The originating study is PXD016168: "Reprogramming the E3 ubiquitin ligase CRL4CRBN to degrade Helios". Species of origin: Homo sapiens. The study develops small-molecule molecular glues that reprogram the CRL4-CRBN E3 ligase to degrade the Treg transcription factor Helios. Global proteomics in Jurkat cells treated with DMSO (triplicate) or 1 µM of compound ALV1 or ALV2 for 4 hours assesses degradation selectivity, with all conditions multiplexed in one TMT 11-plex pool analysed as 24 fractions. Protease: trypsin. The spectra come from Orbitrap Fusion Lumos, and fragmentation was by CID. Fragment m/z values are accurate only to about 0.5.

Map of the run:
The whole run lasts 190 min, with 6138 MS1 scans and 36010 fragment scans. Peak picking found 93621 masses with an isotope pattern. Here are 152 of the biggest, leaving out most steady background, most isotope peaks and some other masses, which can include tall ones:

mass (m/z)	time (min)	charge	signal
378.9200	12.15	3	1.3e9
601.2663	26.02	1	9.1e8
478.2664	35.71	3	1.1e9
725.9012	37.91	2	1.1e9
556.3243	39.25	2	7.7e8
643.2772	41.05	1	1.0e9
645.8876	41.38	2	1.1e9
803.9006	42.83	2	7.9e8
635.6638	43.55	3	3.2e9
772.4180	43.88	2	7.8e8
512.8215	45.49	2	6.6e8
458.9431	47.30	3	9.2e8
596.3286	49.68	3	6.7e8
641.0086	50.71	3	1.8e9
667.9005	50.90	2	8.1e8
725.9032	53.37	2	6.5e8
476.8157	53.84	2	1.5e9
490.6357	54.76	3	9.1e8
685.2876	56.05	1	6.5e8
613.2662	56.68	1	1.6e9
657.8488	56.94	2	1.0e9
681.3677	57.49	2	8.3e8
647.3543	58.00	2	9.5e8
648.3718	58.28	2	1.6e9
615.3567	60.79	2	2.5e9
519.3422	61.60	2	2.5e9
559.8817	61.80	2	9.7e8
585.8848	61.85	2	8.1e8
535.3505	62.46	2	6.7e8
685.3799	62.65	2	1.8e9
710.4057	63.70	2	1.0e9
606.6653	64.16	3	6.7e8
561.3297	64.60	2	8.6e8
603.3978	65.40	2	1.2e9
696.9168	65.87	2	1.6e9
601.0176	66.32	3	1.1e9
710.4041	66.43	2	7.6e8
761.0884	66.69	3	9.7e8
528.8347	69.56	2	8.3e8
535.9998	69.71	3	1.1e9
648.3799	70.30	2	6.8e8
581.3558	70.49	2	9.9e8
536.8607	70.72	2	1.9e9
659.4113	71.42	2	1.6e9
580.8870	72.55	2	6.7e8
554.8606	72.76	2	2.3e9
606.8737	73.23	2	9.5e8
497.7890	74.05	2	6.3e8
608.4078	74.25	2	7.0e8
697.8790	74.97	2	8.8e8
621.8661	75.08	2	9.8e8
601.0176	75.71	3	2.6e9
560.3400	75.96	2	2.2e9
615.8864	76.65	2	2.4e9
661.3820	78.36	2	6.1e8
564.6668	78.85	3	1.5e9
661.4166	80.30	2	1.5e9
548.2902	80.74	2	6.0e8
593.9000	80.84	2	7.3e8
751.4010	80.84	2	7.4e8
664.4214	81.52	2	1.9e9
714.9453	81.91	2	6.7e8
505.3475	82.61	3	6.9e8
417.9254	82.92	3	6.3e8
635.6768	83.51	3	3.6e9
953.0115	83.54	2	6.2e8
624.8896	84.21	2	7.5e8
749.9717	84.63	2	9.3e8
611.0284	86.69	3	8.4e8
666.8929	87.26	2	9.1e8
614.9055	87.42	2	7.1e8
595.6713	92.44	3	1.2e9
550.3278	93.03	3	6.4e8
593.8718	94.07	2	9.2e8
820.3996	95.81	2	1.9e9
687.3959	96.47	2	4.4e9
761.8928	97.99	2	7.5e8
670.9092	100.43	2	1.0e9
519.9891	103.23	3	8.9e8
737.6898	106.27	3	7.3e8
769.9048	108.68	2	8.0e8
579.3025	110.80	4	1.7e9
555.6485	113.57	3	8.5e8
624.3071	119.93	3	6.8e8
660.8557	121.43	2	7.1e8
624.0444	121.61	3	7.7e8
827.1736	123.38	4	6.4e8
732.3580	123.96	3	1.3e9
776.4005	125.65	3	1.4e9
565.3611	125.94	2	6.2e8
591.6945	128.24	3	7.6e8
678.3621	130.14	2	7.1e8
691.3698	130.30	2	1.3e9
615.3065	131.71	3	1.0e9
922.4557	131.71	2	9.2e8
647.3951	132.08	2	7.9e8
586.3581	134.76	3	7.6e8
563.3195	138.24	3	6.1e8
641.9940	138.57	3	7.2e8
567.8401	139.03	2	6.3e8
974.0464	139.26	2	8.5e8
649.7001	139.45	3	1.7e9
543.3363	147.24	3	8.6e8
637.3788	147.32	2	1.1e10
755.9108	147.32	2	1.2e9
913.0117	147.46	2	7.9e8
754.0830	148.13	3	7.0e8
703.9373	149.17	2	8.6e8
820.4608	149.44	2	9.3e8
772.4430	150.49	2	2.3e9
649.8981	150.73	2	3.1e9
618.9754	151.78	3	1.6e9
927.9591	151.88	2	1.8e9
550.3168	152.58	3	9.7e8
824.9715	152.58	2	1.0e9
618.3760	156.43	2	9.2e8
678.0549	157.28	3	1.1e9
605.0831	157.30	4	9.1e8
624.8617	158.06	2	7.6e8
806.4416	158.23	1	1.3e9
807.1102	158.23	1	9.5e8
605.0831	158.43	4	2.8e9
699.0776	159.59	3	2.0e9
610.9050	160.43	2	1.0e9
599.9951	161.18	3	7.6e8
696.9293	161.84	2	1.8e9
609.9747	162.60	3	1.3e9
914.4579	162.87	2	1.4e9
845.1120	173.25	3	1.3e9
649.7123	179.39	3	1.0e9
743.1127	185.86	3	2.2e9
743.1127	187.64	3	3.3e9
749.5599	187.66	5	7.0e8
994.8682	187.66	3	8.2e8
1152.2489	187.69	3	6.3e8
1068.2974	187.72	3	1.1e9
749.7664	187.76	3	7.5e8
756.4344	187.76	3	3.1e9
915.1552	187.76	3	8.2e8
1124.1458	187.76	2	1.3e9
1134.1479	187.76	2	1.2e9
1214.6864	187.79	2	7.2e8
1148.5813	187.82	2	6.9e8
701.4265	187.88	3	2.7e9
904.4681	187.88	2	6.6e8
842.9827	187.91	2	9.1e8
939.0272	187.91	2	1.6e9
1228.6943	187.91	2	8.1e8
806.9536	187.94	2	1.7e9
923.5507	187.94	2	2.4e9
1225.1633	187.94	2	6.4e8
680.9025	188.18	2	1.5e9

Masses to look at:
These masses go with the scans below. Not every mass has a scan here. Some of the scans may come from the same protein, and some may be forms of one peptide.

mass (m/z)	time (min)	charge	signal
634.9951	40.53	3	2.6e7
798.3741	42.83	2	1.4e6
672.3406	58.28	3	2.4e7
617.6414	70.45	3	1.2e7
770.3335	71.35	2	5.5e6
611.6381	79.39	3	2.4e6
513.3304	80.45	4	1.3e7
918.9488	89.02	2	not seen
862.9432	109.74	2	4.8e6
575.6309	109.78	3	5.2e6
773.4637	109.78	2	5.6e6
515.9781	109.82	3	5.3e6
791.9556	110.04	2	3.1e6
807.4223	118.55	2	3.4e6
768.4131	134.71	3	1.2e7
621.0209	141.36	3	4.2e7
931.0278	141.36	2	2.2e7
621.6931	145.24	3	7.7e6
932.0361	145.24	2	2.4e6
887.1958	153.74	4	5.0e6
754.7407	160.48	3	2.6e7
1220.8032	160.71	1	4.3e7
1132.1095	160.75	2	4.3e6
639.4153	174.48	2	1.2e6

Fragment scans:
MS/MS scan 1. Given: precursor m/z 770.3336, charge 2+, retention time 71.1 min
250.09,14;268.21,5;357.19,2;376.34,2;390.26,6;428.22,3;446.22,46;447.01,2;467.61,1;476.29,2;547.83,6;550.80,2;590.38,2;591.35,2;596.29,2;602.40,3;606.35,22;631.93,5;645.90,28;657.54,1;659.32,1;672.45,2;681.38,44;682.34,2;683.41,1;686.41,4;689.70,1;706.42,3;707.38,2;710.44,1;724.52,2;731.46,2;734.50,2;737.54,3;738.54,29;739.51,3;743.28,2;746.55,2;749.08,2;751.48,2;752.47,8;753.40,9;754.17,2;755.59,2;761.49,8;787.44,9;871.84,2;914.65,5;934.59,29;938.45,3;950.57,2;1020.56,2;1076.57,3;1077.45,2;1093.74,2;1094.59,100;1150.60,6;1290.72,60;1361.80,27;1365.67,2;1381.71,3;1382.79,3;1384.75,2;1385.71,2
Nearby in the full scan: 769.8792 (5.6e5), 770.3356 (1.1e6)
Peptide call: [+229.1629]-C[+57.0215]PDGQFC[+57.0215]PVAC[+57.0215]
Confidence in the match: confident, 99%
Protein: Progranulin (GRN, P28799)
Interpreted peaks:
* 1094.59 = b7
* 1290.72 = b9
* 446.22 = y4
* 934.59 = b6
* 1361.80 = b10
* 606.35 = y5
* 250.09 = y2
* 753.40 = y6
* 787.44 = b5
* 761.49 = precursor-H2O++
* 1150.60 = y10
* 390.26 = b1
* 602.40 = b3
* 428.22 = y4-H2O
* 1076.57 = b7-H2O
* 938.45 = y8

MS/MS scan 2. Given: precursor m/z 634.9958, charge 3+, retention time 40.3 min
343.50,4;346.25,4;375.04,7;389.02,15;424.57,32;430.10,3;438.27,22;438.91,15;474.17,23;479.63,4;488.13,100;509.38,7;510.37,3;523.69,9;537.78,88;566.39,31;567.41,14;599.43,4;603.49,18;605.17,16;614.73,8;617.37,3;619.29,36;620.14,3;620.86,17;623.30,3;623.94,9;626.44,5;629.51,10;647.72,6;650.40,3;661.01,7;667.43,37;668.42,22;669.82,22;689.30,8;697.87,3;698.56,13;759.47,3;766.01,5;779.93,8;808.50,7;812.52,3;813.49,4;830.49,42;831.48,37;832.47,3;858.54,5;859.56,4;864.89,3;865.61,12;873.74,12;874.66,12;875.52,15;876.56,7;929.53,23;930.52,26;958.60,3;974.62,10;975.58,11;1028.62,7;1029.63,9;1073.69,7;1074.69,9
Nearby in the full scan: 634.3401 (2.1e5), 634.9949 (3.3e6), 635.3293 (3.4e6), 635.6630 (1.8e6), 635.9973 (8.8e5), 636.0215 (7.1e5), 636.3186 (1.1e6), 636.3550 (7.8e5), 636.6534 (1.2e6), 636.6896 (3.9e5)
Peptide call: [+229.1629]-RETC[+57.0215]VVVYTGYGNR
Confidence in the match: confident, 99%
Protein: Survival motor neuron protein (SMN1, Q16637)
Interpreted peaks:
* 488.13 = b6++
* 537.78 = b7++
* 830.49 = y7
* 667.43 = y6
* 619.29 = b8++
* 566.39 = y5
* 929.53 = y8
* 438.27 = b5++
* 669.82 = b9++
* 389.02 = b4++
* 875.52 = b5
* 567.41 = y5 M+1
* 974.62 = b6
* 1028.62 = y9
* 509.38 = y4
* 1073.69 = b7
* 876.56 = b5 M+1
* 858.54 = b5-NH3
* 346.25 = y3
* 813.49 = y7-NH3
* 859.56 = b5-NH3 M+1
* 599.43 = b3-NH3
* 697.87 = b10++
* 510.37 = y4 M+1
* 650.40 = y6-NH3

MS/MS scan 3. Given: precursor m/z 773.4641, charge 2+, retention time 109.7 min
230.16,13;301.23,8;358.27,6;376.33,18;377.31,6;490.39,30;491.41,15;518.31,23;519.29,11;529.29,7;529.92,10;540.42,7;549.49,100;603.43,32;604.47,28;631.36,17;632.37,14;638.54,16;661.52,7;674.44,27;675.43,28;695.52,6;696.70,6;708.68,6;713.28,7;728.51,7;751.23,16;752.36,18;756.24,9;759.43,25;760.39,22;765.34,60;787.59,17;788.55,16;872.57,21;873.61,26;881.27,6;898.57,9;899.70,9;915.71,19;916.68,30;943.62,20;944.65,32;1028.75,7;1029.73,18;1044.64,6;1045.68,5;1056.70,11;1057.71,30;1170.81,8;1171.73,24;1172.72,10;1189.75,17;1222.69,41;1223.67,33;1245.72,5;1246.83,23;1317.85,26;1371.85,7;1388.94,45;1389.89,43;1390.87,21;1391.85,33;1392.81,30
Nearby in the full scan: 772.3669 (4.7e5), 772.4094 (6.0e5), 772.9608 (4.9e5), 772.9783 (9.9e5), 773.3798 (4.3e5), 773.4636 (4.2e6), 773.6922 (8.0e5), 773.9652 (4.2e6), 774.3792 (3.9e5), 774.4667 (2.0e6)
Peptide call: [+229.1629]-AGC[+57.0215]IQLALNK[+229.1629]
Confidence in the match: confident, 99%
Protein: Sacsin (SACS, Q9NZJ4)
Interpreted peaks:
* 765.34 = precursor-NH3++
* 603.43 = y3
* 490.39 = y2
* 674.44 = y4
* 759.43 = b5
* 1171.73 = y8-NH3
* 518.31 = b3
* 872.57 = b6
* 943.62 = b7
* 915.71 = y6
* 376.33 = y1
* 787.59 = y5
* 631.36 = b4
* 1056.70 = b8
* 1172.72 = y8-NH3 M+1
* 898.57 = y6-NH3
* 301.23 = b1
* 1028.75 = y7
* 377.31 = y1 M+1
* 1245.72 = y9

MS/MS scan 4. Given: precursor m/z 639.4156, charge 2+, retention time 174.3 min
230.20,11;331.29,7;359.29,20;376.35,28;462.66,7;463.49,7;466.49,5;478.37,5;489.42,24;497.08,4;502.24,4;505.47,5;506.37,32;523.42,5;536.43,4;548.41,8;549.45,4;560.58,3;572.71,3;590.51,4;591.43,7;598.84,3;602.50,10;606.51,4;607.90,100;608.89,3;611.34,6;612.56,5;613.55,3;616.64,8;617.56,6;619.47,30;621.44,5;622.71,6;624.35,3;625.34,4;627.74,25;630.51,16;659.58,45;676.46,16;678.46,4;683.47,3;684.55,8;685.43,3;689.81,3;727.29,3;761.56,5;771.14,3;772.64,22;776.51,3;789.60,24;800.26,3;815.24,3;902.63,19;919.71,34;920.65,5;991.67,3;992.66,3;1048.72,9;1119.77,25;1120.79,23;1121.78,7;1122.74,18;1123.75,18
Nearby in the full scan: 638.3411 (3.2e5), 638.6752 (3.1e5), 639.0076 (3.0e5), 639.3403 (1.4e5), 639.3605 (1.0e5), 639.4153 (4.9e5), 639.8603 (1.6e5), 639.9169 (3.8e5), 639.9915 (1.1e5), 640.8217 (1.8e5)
Peptide call: [+229.1629]-EFLGLLK[+229.1629]
Confidence in the match: confident, 99%
Protein: Sacsin (SACS, Q9NZJ4)
Interpreted peaks:
* 659.58 = y4
* 919.71 = y6
* 506.37 = b2
* 619.47 = b3
* 376.35 = y1
* 489.42 = y2
* 789.60 = b5
* 772.64 = y5
* 359.29 = b1
* 902.63 = b6
* 630.51 = precursor-H2O++
* 676.46 = b4
* 602.50 = y3
* 331.29 = a1
* 591.43 = a3
* 478.37 = a2
* 920.65 = y6 M+1
* 761.56 = a5

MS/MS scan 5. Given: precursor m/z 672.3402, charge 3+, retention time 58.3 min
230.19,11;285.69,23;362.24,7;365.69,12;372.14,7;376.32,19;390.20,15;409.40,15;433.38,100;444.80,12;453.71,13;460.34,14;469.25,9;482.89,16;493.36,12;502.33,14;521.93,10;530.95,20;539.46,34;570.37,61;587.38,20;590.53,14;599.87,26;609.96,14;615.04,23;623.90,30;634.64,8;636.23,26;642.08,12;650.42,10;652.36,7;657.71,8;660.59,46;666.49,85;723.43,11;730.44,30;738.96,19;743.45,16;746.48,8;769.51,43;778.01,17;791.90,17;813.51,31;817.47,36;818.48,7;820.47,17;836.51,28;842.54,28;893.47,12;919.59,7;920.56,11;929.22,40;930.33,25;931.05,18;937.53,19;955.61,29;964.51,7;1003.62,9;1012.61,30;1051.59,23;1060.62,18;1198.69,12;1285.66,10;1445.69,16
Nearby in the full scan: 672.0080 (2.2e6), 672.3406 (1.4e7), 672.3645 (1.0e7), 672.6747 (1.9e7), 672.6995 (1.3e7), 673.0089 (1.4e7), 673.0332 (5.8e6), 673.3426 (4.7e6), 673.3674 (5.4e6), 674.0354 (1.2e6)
Peptide call: [+229.1629]-YNESLTNFSC[+57.0215]HGK[+229.1629]
Confidence in the match: confident, 99%
Protein: CCR4-NOT transcription complex subunit 6 (CNOT6, Q9ULM6)
Interpreted peaks:
* 433.38 = y2
* 666.49 = precursor-H2O+++
* 570.37 = y3
* 817.47 = y5
* 730.44 = y4
* 836.51 = b5
* 636.23 = b3
* 599.87 = b8++
* 285.69 = y3++
* 1051.59 = b7
* 530.95 = y7-H2O++
* 376.32 = y1
* 937.53 = b6
* 1060.62 = y7-H2O
* 791.90 = b11++
* 820.47 = b12++
* 1445.69 = b10
* 482.89 = y6++
* 409.40 = y5++
* 460.34 = b6-H2O++
* 590.53 = y8++
* 1198.69 = b8
* 723.43 = b4
* 1285.66 = b9
* 469.25 = b6++
* 964.51 = y6
* 919.59 = b6-H2O
* 362.24 = b4++

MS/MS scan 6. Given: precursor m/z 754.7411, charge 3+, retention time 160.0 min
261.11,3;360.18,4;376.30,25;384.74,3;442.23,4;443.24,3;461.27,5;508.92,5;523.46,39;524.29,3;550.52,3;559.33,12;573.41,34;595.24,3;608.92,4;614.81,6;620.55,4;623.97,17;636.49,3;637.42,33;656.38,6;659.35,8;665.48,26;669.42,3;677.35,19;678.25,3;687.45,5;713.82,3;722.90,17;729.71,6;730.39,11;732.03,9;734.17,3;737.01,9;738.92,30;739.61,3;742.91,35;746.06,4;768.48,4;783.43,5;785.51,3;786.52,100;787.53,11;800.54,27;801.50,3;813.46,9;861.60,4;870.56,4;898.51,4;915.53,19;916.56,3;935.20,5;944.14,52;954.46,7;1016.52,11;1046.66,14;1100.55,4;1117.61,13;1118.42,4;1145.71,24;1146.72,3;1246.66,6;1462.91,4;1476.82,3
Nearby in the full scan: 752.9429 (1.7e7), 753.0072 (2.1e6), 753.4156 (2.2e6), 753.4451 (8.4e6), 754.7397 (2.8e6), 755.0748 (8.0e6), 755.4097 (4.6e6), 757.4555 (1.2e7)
Peptide call: [+229.1629]-GIEGTVPYVTTDYNFK[+229.1629]
Confidence in the match: confident, 99%
Protein: Polynucleotide 5'-hydroxyl-kinase NOL9 (NOL9, Q5SY16)
Interpreted peaks:
* 786.52 = b6
* 944.14 = b15++
* 523.46 = y2
* 573.41 = b9++
* 637.42 = y3
* 738.92 = y10++
* 800.54 = y4
* 665.48 = b11-H2O++
* 376.30 = y1
* 1145.71 = b9
* 915.53 = y5
* 722.90 = b12-H2O++
* 623.97 = b10++
* 1046.66 = b8
* 1117.61 = y7
* 559.33 = y7++
* 787.53 = b6 M+1
* 1016.52 = y6
* 813.46 = b13++
* 732.03 = b12++
* 1246.66 = b10
* 508.92 = y6++
* 935.20 = b15-H2O++
* 783.43 = y4-NH3
* 687.45 = b5
* 768.48 = b6-H2O
* 608.92 = y8++
* 1100.55 = y7-NH3
* 861.60 = b14-H2O++
* 1462.91 = b12
* 870.56 = b14++
* 1118.42 = y7 M+1
* 898.51 = y5-NH3
* 669.42 = b5-H2O
* 801.50 = y4 M+1
* 524.29 = y2 M+1
* 1476.82 = y10
* 916.56 = y5 M+1
* 1146.72 = b9 M+1

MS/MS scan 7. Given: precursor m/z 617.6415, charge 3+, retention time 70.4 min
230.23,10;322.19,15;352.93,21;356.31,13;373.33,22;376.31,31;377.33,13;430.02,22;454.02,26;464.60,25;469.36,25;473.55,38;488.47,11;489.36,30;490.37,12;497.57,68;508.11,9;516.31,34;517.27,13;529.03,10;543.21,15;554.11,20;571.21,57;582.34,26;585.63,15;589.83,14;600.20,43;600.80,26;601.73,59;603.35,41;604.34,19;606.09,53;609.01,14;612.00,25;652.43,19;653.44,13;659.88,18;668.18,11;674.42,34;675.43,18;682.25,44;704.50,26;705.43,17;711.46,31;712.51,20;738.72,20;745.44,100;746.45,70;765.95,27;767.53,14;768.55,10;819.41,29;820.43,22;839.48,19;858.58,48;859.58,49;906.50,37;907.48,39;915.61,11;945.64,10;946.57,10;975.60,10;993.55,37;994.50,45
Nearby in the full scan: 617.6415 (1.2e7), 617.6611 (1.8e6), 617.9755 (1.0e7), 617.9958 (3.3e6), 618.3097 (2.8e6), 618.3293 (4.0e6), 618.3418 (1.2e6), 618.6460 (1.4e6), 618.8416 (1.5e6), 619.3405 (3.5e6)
Peptide call: [+229.1629]-SLEDALSSDTSGHFR
Confidence in the match: confident, 99%
Protein: Annexin A6 (ANXA6, P08133)
Interpreted peaks:
* 745.44 = b5
* 497.57 = y9++
* 858.58 = b6
* 603.35 = y5
* 473.55 = b7++
* 906.50 = y8
* 993.55 = y9
* 516.31 = y4
* 674.42 = b4
* 711.46 = y13++
* 819.41 = y7
* 454.02 = y8++
* 704.50 = y6
* 612.00 = precursor-H2O+++
* 352.93 = y6++
* 554.11 = y10++
* 604.34 = y5 M+1
* 675.43 = b4 M+1
* 322.19 = y2
* 517.27 = y4 M+1
* 945.64 = b7
* 230.23 = y3++

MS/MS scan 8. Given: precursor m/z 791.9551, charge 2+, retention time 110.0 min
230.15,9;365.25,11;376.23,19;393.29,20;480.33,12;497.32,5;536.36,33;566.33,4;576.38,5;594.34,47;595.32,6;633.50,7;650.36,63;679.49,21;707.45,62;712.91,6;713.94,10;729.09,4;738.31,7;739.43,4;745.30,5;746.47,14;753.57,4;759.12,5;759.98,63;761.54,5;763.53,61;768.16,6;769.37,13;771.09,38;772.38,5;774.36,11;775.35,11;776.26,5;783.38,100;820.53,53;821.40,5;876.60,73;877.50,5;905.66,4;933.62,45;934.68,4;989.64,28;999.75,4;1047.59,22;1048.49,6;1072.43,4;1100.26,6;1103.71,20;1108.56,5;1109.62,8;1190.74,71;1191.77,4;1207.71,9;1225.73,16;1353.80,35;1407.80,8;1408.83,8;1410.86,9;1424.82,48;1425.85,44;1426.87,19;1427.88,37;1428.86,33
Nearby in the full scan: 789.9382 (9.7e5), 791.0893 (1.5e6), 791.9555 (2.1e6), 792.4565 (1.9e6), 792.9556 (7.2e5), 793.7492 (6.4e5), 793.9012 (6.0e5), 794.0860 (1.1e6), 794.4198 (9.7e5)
Peptide call: [+229.1629]-YSNILLNC[+57.0215]K[+229.1629]
Confidence in the match: confident, 99%
Protein: Sacsin (SACS, Q9NZJ4)
Interpreted peaks:
* 783.38 = precursor-H2O++
* 876.60 = y5
* 1190.74 = y8
* 650.36 = y3
* 707.45 = b4
* 763.53 = y4
* 820.53 = b5
* 594.34 = b3
* 933.62 = b6
* 536.36 = y2
* 989.64 = y6
* 1047.59 = b7
* 679.49 = a4
* 393.29 = b1
* 1103.71 = y7
* 376.23 = y1
* 746.47 = y4-NH3
* 480.33 = b2
* 365.25 = a1
* 1207.71 = b8
* 633.50 = y3-NH3
* 595.32 = b3 M+1
* 1048.49 = b7 M+1
* 877.50 = y5 M+1
* 576.38 = b3-H2O
* 821.40 = b5 M+1
* 905.66 = a6
* 566.33 = a3
* 1191.77 = y8 M+1
* 934.68 = b6 M+1

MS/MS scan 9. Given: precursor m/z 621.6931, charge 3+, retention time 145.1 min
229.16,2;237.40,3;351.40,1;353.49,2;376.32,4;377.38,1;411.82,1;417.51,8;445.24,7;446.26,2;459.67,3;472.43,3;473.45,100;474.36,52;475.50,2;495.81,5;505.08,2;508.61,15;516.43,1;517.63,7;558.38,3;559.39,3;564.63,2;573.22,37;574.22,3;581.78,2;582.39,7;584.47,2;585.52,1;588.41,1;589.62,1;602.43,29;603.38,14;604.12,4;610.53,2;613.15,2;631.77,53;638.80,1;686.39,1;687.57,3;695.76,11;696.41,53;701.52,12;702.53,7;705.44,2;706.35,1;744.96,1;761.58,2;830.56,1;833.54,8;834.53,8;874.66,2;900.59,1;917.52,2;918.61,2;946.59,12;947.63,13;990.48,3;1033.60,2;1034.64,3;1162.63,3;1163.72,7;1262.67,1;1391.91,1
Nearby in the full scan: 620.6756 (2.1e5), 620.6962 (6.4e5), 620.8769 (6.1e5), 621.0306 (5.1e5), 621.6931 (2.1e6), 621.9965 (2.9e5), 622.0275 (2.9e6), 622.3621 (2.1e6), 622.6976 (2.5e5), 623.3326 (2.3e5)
Peptide call: [+229.1629]-TLNFQISEVEPK[+229.1629]
Confidence in the match: confident, 99%
Protein: N-alpha-acetyltransferase 10 (NAA10, P41227) (or a close relative)
Interpreted peaks:
* 473.45 = y2
* 631.77 = b9++
* 573.22 = b8-H2O++
* 602.43 = y3
* 508.61 = b7-H2O++
* 603.38 = y3 M+1
* 946.59 = b6
* 701.52 = y4
* 695.76 = b10++
* 833.54 = b5
* 702.53 = y4 M+1
* 517.63 = b7++
* 376.32 = y1
* 1162.63 = b8
* 558.38 = b3
* 237.40 = y2++
* 1033.60 = b7
* 581.78 = b8++
* 917.52 = y6
* 377.38 = y1 M+1

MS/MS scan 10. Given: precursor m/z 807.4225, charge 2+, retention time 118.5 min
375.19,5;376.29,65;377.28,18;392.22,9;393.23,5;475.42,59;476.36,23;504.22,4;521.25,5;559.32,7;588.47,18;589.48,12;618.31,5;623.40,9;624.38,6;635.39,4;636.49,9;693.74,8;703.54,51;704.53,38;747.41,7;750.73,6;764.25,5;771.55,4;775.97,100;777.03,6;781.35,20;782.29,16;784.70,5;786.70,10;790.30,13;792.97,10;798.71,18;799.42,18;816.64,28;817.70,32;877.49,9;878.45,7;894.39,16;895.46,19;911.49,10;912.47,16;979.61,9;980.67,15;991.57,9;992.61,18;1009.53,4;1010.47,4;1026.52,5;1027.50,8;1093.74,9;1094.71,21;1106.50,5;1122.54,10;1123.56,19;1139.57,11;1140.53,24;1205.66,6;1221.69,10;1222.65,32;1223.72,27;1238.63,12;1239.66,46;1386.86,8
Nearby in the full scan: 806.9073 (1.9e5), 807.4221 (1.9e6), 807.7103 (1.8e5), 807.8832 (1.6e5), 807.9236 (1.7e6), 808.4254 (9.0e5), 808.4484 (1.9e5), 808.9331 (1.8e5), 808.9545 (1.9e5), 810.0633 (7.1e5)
Peptide call: NNYENYIDIVK[+229.1629]
Confidence in the match: confident, 99%
Protein: Polynucleotide 5'-hydroxyl-kinase NOL9 (NOL9, Q5SY16)
Interpreted peaks:
* 376.29 = y1
* 475.42 = y2
* 703.54 = y4
* 1222.65 = y8
* 816.64 = y5
* 1223.72 = y8 M+1
* 476.36 = y2 M+1
* 781.35 = b6-NH3
* 377.28 = y1 M+1
* 588.47 = y3
* 798.71 = precursor-H2O++
* 894.39 = b7-NH3
* 1238.63 = b10
* 1139.57 = b9
* 1221.69 = b10-NH3
* 1122.54 = b9-NH3
* 911.49 = b7
* 1093.74 = y7
* 392.22 = b3
* 979.61 = y6
* 1205.66 = y8-NH3
* 750.73 = y10++
* 521.25 = b4
* 618.31 = b5-NH3
* 1026.52 = b8
* 375.19 = b3-NH3
* 504.22 = b4-NH3
* 635.39 = b5
* 1009.53 = b8-NH3

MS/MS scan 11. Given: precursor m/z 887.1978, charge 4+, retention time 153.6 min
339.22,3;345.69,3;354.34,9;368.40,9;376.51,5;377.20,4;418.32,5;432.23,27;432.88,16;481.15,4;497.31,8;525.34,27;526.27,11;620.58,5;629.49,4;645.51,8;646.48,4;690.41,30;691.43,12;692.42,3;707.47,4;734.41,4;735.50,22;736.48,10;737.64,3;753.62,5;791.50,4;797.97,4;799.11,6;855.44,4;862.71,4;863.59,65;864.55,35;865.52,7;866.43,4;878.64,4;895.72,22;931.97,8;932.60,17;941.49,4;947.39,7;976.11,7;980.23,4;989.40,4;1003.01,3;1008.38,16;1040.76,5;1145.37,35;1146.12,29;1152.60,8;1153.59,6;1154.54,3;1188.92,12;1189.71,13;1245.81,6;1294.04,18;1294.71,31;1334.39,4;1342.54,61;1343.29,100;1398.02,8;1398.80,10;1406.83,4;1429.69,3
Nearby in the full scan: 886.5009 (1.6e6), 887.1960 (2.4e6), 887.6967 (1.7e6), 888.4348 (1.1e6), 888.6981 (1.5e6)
Peptide call: [+229.1629]-TGHPLQPPLSPLELMEASEHGGC[+57.0215]STPGC[+57.0215]K[+229.1629]
Confidence in the match: confident, 99%
Protein: Lethal(3)malignant brain tumor-like protein 3 (L3MBTL3, Q96JM7)
Interpreted peaks:
* 863.59 = b6
* 1342.54 = y23++
* 864.55 = b6 M+1
* 1145.37 = y19++
* 690.41 = y4
* 432.23 = b6++
* 525.34 = b3
* 735.50 = b5
* 1294.04 = y22++
* 932.60 = a7
* 1188.92 = y20++ or b20-H2O++
* 691.43 = y4 M+1
* 526.27 = b3 M+1
* 736.48 = b5 M+1
* 368.40 = b5++
* 645.51 = y10++
* 1152.60 = y9
* 497.31 = a3
* 1153.59 = y9 M+1
* 753.62 = y12++
* 376.51 = y1
* 791.50 = y5
* 878.64 = y6
* 855.44 = b14++
* 629.49 = b10++
* 345.69 = y4++

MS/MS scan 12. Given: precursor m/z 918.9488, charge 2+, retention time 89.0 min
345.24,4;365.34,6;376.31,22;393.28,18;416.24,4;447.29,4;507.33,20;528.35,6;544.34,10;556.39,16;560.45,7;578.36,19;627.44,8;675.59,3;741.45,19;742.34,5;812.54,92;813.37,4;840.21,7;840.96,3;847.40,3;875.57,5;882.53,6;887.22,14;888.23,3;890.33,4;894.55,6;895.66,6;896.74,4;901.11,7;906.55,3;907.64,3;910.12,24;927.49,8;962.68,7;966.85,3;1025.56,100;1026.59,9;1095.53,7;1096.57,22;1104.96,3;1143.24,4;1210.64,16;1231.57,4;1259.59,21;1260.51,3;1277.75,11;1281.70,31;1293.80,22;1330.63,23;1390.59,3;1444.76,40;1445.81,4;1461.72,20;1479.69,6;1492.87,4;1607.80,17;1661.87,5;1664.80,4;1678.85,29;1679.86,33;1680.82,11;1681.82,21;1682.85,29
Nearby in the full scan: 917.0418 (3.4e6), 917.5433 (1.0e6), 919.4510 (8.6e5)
Peptide call: [+229.1629]-YYADGE[-18.0106]DAYAMK[+229.1629]
Confidence in the match: leaning, 80%
Protein: N-alpha-acetyltransferase 10 (NAA10, P41227) (or a close relative), if the peptide is right
Interpreted peaks:
* 1025.56 = b7
* 812.54 = y5
* 1444.76 = y11
* 1281.70 = y10
* 910.12 = precursor-H2O++
* 1330.63 = b10
* 376.31 = y1
* 1096.57 = b8
* 1259.59 = b9
* 507.33 = y2
* 1461.72 = b11
* 578.36 = y3
* 741.45 = y4
* 393.28 = b1
* 556.39 = b2
* 1210.64 = y9
* 1026.59 = b7 M+1
* 927.49 = y6
* 627.44 = b3
* 1095.53 = y8
* 560.45 = y3-H2O
* 528.35 = a2
* 365.34 = a1
* 882.53 = a6
* 813.37 = y5 M+1
* 1445.81 = y11 M+1
* 1231.57 = a9
* 1260.51 = b9 M+1

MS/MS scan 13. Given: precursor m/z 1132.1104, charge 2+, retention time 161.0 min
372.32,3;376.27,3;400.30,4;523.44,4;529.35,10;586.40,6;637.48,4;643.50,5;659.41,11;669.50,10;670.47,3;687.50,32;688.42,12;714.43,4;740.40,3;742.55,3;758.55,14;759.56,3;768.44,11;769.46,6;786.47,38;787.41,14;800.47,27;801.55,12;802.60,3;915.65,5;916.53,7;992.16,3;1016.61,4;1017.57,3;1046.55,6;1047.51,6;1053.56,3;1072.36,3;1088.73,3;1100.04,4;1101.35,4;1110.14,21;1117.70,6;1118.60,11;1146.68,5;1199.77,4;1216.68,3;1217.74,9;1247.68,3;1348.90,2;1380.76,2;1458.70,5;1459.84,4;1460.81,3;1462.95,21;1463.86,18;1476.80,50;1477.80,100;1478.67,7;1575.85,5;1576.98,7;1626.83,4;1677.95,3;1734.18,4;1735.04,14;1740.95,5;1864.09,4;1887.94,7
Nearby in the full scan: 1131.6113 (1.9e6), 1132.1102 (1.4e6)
Peptide call: [+229.1629]-GIEGTVPYVTTDYNFK[+229.1629] selected as M+1
Confidence in the match: leaning, 75%
Runners-up: [+229.1629]-GIEGTVPYVTTDYN[+0.9840]FK[+229.1629] - doubtful, 25%
Deamidation and a 13C precursor both add about 1 Da.
Protein: Polynucleotide 5'-hydroxyl-kinase NOL9 (NOL9, Q5SY16)
Interpreted peaks for the first candidate:
* 1476.80 = y10
* 786.47 = b6
* 687.50 = b5
* 800.47 = y4
* 1462.95 = b12
* 1463.86 = b12 M+1
* 787.41 = b6 M+1
* 758.55 = a6
* 688.42 = b5 M+1
* 801.55 = y4 M+1
* 768.44 = b6-H2O
* 659.41 = a5
* 669.50 = b5-H2O
* 529.35 = b3
* 586.40 = b4
* 1046.55 = b8
* 1458.70 = y10-H2O
* 915.65 = y5
* 1575.85 = y11
* 400.30 = b2
* 523.44 = y2
* 637.48 = y3
* 1016.61 = y6
* 376.27 = y1
* 372.32 = a2
* 1216.68 = y8
* 670.47 = b5-H2O M+1
* 1017.57 = y6 M+1

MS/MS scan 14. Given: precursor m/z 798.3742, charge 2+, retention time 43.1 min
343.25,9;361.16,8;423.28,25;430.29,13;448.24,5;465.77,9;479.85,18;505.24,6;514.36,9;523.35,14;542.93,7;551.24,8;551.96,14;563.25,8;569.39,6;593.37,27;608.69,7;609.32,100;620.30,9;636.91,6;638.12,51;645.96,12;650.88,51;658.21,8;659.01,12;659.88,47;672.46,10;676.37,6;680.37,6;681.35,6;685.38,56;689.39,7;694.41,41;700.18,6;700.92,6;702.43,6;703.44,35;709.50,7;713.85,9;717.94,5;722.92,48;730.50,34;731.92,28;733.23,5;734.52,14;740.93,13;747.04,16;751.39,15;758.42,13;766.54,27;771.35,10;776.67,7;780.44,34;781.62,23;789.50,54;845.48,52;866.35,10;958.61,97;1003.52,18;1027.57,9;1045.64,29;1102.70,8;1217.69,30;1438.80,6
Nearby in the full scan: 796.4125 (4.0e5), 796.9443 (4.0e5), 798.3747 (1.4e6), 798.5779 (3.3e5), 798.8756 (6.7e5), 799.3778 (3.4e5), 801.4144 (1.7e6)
Peptide call: [+229.1629]-SLYHDISGDTSGD
Confidence in the match: confident, 99%
Protein: Annexin A11 (ANXA11, P50995)
Interpreted peaks:
* 609.32 = b9++
* 958.61 = b6
* 789.50 = precursor-H2O++
* 845.48 = b5
* 638.12 = y7
* 659.88 = b10++
* 703.44 = b11++
* 730.50 = b4
* 1217.69 = b9
* 1045.64 = b7
* 731.92 = b12++
* 593.37 = b3
* 479.85 = b6++
* 1003.52 = y10
* 751.39 = y8
* 523.35 = b7++
* 551.96 = b8++
* 430.29 = b2
* 866.35 = y9
* 620.30 = y7-H2O
* 1027.57 = b7-H2O
* 1102.70 = b8
* 361.16 = y4-H2O
* 551.24 = y6
* 702.43 = a4
* 733.23 = y8-H2O

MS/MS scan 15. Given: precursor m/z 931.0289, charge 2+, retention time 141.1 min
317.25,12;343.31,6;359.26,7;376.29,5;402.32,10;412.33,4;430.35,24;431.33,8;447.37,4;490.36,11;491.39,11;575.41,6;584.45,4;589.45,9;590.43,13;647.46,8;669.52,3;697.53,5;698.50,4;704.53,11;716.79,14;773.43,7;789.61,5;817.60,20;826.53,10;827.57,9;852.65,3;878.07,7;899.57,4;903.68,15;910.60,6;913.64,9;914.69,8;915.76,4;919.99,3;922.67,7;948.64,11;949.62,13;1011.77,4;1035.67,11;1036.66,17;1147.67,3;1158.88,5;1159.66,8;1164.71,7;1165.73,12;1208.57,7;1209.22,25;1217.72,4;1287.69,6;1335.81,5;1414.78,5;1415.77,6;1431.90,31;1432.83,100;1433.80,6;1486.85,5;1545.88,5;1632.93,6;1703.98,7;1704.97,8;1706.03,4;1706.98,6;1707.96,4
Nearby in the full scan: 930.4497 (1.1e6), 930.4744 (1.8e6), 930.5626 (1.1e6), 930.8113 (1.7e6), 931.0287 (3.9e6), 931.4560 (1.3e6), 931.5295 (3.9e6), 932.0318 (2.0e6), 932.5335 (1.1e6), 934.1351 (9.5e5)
Peptide call: [+229.1629]-SIPGIESPFEQAK[+229.1629]
Confidence in the match: confident, 99%
Protein: X-ray repair cross-complementing protein 5 (XRCC5, P13010)
Interpreted peaks:
* 1431.90 = y11
* 430.35 = b2
* 716.79 = y11++
* 317.25 = b1
* 1035.67 = y7
* 704.53 = y4
* 948.64 = y6
* 826.53 = b6
* 402.32 = a2
* 913.64 = b7
* 431.33 = b2 M+1
* 359.26 = y1-NH3
* 1164.71 = y8
* 575.41 = y3
* 376.29 = y1
* 697.53 = b5
* 447.37 = y2
* 412.33 = b2-H2O
* 584.45 = b4
* 669.52 = a5
* 1147.67 = y8-NH3

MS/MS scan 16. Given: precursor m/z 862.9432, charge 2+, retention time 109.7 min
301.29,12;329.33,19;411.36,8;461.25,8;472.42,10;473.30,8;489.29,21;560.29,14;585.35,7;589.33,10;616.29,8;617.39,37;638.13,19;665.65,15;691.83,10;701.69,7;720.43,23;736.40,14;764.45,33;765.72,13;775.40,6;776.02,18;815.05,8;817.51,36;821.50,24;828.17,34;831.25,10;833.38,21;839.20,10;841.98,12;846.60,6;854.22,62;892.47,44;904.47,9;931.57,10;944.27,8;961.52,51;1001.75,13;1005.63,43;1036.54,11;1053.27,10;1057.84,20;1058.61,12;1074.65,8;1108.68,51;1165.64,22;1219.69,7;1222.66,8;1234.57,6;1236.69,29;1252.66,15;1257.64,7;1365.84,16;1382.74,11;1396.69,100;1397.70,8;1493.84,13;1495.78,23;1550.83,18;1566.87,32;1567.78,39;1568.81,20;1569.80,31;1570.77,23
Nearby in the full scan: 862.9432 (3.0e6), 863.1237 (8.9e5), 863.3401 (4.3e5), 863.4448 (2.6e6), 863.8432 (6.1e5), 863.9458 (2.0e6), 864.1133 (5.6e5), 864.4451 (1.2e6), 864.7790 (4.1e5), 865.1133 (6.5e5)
Peptide call: [+229.1629]-VC[+57.0215]QFGALC[+57.0215]SLQGR
Confidence in the match: confident, 99%
Protein: Sacsin (SACS, Q9NZJ4)
Interpreted peaks:
* 1396.69 = y12
* 854.22 = precursor-H2O++
* 1108.68 = y10
* 961.52 = y9
* 892.47 = b6
* 1005.63 = b7
* 617.39 = b3
* 764.45 = b4
* 1236.69 = y11
* 821.50 = b5
* 720.43 = y6
* 1165.64 = b8
* 489.29 = b2
* 833.38 = y7
* 329.33 = b1
* 1550.83 = b12
* 1365.84 = b10
* 1252.66 = b9
* 560.29 = y5
* 736.40 = a4
* 1493.84 = b11
* 301.29 = a1
* 589.33 = a3
* 904.47 = y8
* 461.25 = a2
* 1397.70 = y12 M+1
* 473.30 = y4
* 1219.69 = y11-NH3
* 1234.57 = b9-H2O

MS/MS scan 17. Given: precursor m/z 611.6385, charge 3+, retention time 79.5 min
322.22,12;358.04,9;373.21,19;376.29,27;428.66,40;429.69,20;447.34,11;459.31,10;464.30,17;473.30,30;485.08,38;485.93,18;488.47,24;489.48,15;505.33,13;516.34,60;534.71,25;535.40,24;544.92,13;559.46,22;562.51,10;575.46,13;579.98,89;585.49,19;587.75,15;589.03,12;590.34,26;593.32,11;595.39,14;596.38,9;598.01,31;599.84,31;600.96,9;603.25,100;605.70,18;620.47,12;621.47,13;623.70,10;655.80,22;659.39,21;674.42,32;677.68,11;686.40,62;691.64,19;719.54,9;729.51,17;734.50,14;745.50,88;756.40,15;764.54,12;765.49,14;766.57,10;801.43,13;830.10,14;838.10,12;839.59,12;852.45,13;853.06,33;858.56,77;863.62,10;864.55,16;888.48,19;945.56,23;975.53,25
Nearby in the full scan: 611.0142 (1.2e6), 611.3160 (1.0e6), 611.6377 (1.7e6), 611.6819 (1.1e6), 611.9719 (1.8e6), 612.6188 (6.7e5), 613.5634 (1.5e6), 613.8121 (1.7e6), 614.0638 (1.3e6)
Relative to scan 7, this peptide measures about 18.01 Da lighter. Shared peaks include that scan's b4, b5, b6, b7, b7++, y2, y4 and y5. Moved by the same mass, divided by the ion's charge: scan 7's y6 to 686.40, y7 to 801.43, y8 to 888.48, y9 to 975.53, y9++ to 488.47.
Peptide call: [+229.1629]-SLEDALSSDT[-18.0106]SGHFR
Confidence in the match: tentative, 60%
Runners-up: [+229.1629]-SLEDALSSDTS[-18.0106]GHFR - doubtful, 20%; [+229.1629]-SLEDALSSD[-18.0106]TSGHFR - doubtful, 5%
Too few site-determining ions to place the modification firmly.
Protein: Annexin A6 (ANXA6, P08133)
Interpreted peaks for the first candidate:
* 603.25 = y5
* 745.50 = b5
* 858.56 = b6
* 686.40 = y6
* 516.34 = y4
* 674.42 = b4
* 473.30 = b7++
* 975.53 = y9
* 488.47 = y9++
* 945.56 = b7
* 559.46 = b3
* 659.39 = b11++
* 888.48 = y8
* 756.40 = b13++
* 830.10 = b14++
* 544.92 = y10++
* 801.43 = y7
* 322.22 = y2
* 459.31 = y3

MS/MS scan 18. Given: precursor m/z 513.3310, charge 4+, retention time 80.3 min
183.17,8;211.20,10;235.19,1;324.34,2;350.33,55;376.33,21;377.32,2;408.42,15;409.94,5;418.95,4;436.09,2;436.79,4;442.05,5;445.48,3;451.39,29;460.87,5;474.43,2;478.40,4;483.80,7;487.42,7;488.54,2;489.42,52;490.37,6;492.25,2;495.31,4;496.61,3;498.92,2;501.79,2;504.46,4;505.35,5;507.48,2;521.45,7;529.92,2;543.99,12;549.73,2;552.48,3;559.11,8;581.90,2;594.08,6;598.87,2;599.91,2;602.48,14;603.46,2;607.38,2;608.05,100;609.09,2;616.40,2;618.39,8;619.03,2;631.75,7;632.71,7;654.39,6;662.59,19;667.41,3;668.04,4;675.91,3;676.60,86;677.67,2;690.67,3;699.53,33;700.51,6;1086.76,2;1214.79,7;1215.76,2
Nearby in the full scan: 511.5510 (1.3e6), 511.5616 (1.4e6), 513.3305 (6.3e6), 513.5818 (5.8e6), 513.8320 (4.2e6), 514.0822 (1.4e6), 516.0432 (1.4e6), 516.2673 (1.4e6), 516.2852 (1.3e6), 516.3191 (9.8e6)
Peptide call: [+229.1629]-K[+229.1629]LDASIQHPLIK[+229.1629]
Confidence in the match: confident, 99%
Protein: Sacsin (SACS, Q9NZJ4)
Interpreted peaks:
* 608.05 = b7++
* 676.60 = b8++
* 350.33 = y4++
* 489.42 = y2
* 699.53 = y4
* 451.39 = b8+++ or y10+++
* 376.33 = y1
* 408.42 = b3++
* 602.48 = y3
* 543.99 = b6++
* 618.39 = y9++
* 1214.79 = b7
* 487.42 = b5++
* 490.37 = y2 M+1
* 418.95 = y5++
* 675.91 = y10++
* 377.32 = y1 M+1
* 1215.76 = b7 M+1
* 603.46 = y3 M+1
* 1086.76 = b6

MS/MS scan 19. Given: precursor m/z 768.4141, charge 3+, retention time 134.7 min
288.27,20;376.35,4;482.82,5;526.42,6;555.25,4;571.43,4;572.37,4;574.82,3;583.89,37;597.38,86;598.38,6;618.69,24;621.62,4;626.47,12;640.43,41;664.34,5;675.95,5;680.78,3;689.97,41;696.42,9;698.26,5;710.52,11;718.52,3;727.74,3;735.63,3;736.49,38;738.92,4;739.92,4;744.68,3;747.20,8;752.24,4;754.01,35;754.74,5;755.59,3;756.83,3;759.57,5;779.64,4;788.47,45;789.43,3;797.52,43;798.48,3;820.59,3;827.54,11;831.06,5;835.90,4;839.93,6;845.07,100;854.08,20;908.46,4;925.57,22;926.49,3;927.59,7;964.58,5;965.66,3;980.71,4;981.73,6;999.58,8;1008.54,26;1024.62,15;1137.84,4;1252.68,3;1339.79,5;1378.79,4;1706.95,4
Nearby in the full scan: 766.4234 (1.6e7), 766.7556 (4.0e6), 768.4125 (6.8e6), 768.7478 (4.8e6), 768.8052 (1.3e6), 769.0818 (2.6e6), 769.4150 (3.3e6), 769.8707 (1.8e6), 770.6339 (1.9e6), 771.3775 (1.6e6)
Peptide call: [+229.1629]-TGYIYHSDIVQSLPPDLR
Confidence in the match: confident, 99%
Protein: U4/U6 small nuclear ribonucleoprotein Prp31 (PRPF31, Q8WWY3)
Interpreted peaks:
* 845.07 = b13-H2O++
* 597.38 = y5
* 788.47 = b12-H2O++
* 797.52 = y7
* 640.43 = b9++
* 689.97 = b10++
* 583.89 = b8++
* 754.01 = b11++
* 1008.54 = b16++
* 618.69 = y11-NH3++
* 925.57 = y8
* 288.27 = y2
* 854.08 = b13++
* 1024.62 = y9
* 827.54 = b5
* 710.52 = y6
* 999.58 = b16-H2O++
* 598.38 = y5 M+1
* 526.42 = b7++
* 964.58 = b6
* 482.82 = b6++
* 1339.79 = y12
* 664.34 = b4
* 1706.95 = b13
* 738.92 = y13++
* 1137.84 = y10
* 1378.79 = b10
* 908.46 = y8-NH3
* 926.49 = y8 M+1
* 965.66 = b6 M+1
* 820.59 = y14++
* 1252.68 = y11
* 798.48 = y7 M+1

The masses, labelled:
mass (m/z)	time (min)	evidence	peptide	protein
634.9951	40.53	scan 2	[+229.1629]-RETC[+57.0215]VVVYTGYGNR	SMN1
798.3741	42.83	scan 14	[+229.1629]-SLYHDISGDTSGD	ANXA11
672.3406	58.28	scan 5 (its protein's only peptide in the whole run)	[+229.1629]-YNESLTNFSC[+57.0215]HGK[+229.1629]	CNOT6 (rests on one peptide)
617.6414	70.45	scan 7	[+229.1629]-SLEDALSSDTSGHFR	ANXA6
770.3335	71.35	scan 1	[+229.1629]-C[+57.0215]PDGQFC[+57.0215]PVAC[+57.0215]	GRN
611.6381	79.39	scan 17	[+229.1629]-SLEDALSSDT[-18.0106]SGHFR (site uncertain)	ANXA6
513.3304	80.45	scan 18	[+229.1629]-K[+229.1629]LDASIQHPLIK[+229.1629]	SACS
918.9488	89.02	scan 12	[+229.1629]-YYADGE[-18.0106]DAYAMK[+229.1629] (uncertain)	NAA10 (or a close relative), if the peptide is right
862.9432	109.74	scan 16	[+229.1629]-VC[+57.0215]QFGALC[+57.0215]SLQGR	SACS
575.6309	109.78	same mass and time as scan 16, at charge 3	[+229.1629]-VC[+57.0215]QFGALC[+57.0215]SLQGR	SACS
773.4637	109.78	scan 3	[+229.1629]-AGC[+57.0215]IQLALNK[+229.1629]	SACS
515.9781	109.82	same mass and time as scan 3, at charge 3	[+229.1629]-AGC[+57.0215]IQLALNK[+229.1629]	SACS
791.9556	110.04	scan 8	[+229.1629]-YSNILLNC[+57.0215]K[+229.1629]	SACS
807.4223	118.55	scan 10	NNYENYIDIVK[+229.1629]	NOL9
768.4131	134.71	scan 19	[+229.1629]-TGYIYHSDIVQSLPPDLR	PRPF31
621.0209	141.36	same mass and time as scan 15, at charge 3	[+229.1629]-SIPGIESPFEQAK[+229.1629]	XRCC5
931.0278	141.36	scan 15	[+229.1629]-SIPGIESPFEQAK[+229.1629]	XRCC5
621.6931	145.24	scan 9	[+229.1629]-TLNFQISEVEPK[+229.1629]	NAA10 (or a close relative)
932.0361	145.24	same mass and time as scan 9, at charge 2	[+229.1629]-TLNFQISEVEPK[+229.1629]	NAA10 (or a close relative)
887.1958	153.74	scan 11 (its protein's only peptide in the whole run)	[+229.1629]-TGHPLQPPLSPLELMEASEHGGC[+57.0215]STPGC[+57.0215]K[+229.1629]	L3MBTL3 (rests on one peptide)
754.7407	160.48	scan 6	[+229.1629]-GIEGTVPYVTTDYNFK[+229.1629]	NOL9
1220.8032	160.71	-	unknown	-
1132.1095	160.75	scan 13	[+229.1629]-GIEGTVPYVTTDYNFK[+229.1629] selected as M+1 (uncertain)	NOL9
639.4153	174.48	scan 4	[+229.1629]-EFLGLLK[+229.1629]	SACS

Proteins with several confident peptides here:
- Scans 3, 4, 8, 16 and 18: 5 peptides of Sacsin (SACS, Q9NZJ4). These scans cover residues 854-865, 2280-2286, 3196-3204, 3327-3336 and 3989-4001 of its 4579 residues.
- Scans 6, 10 and 13: 2 peptides of Polynucleotide 5'-hydroxyl-kinase NOL9 (NOL9, Q5SY16). These scans cover residues 381-391 and 655-670 of its 702 residues.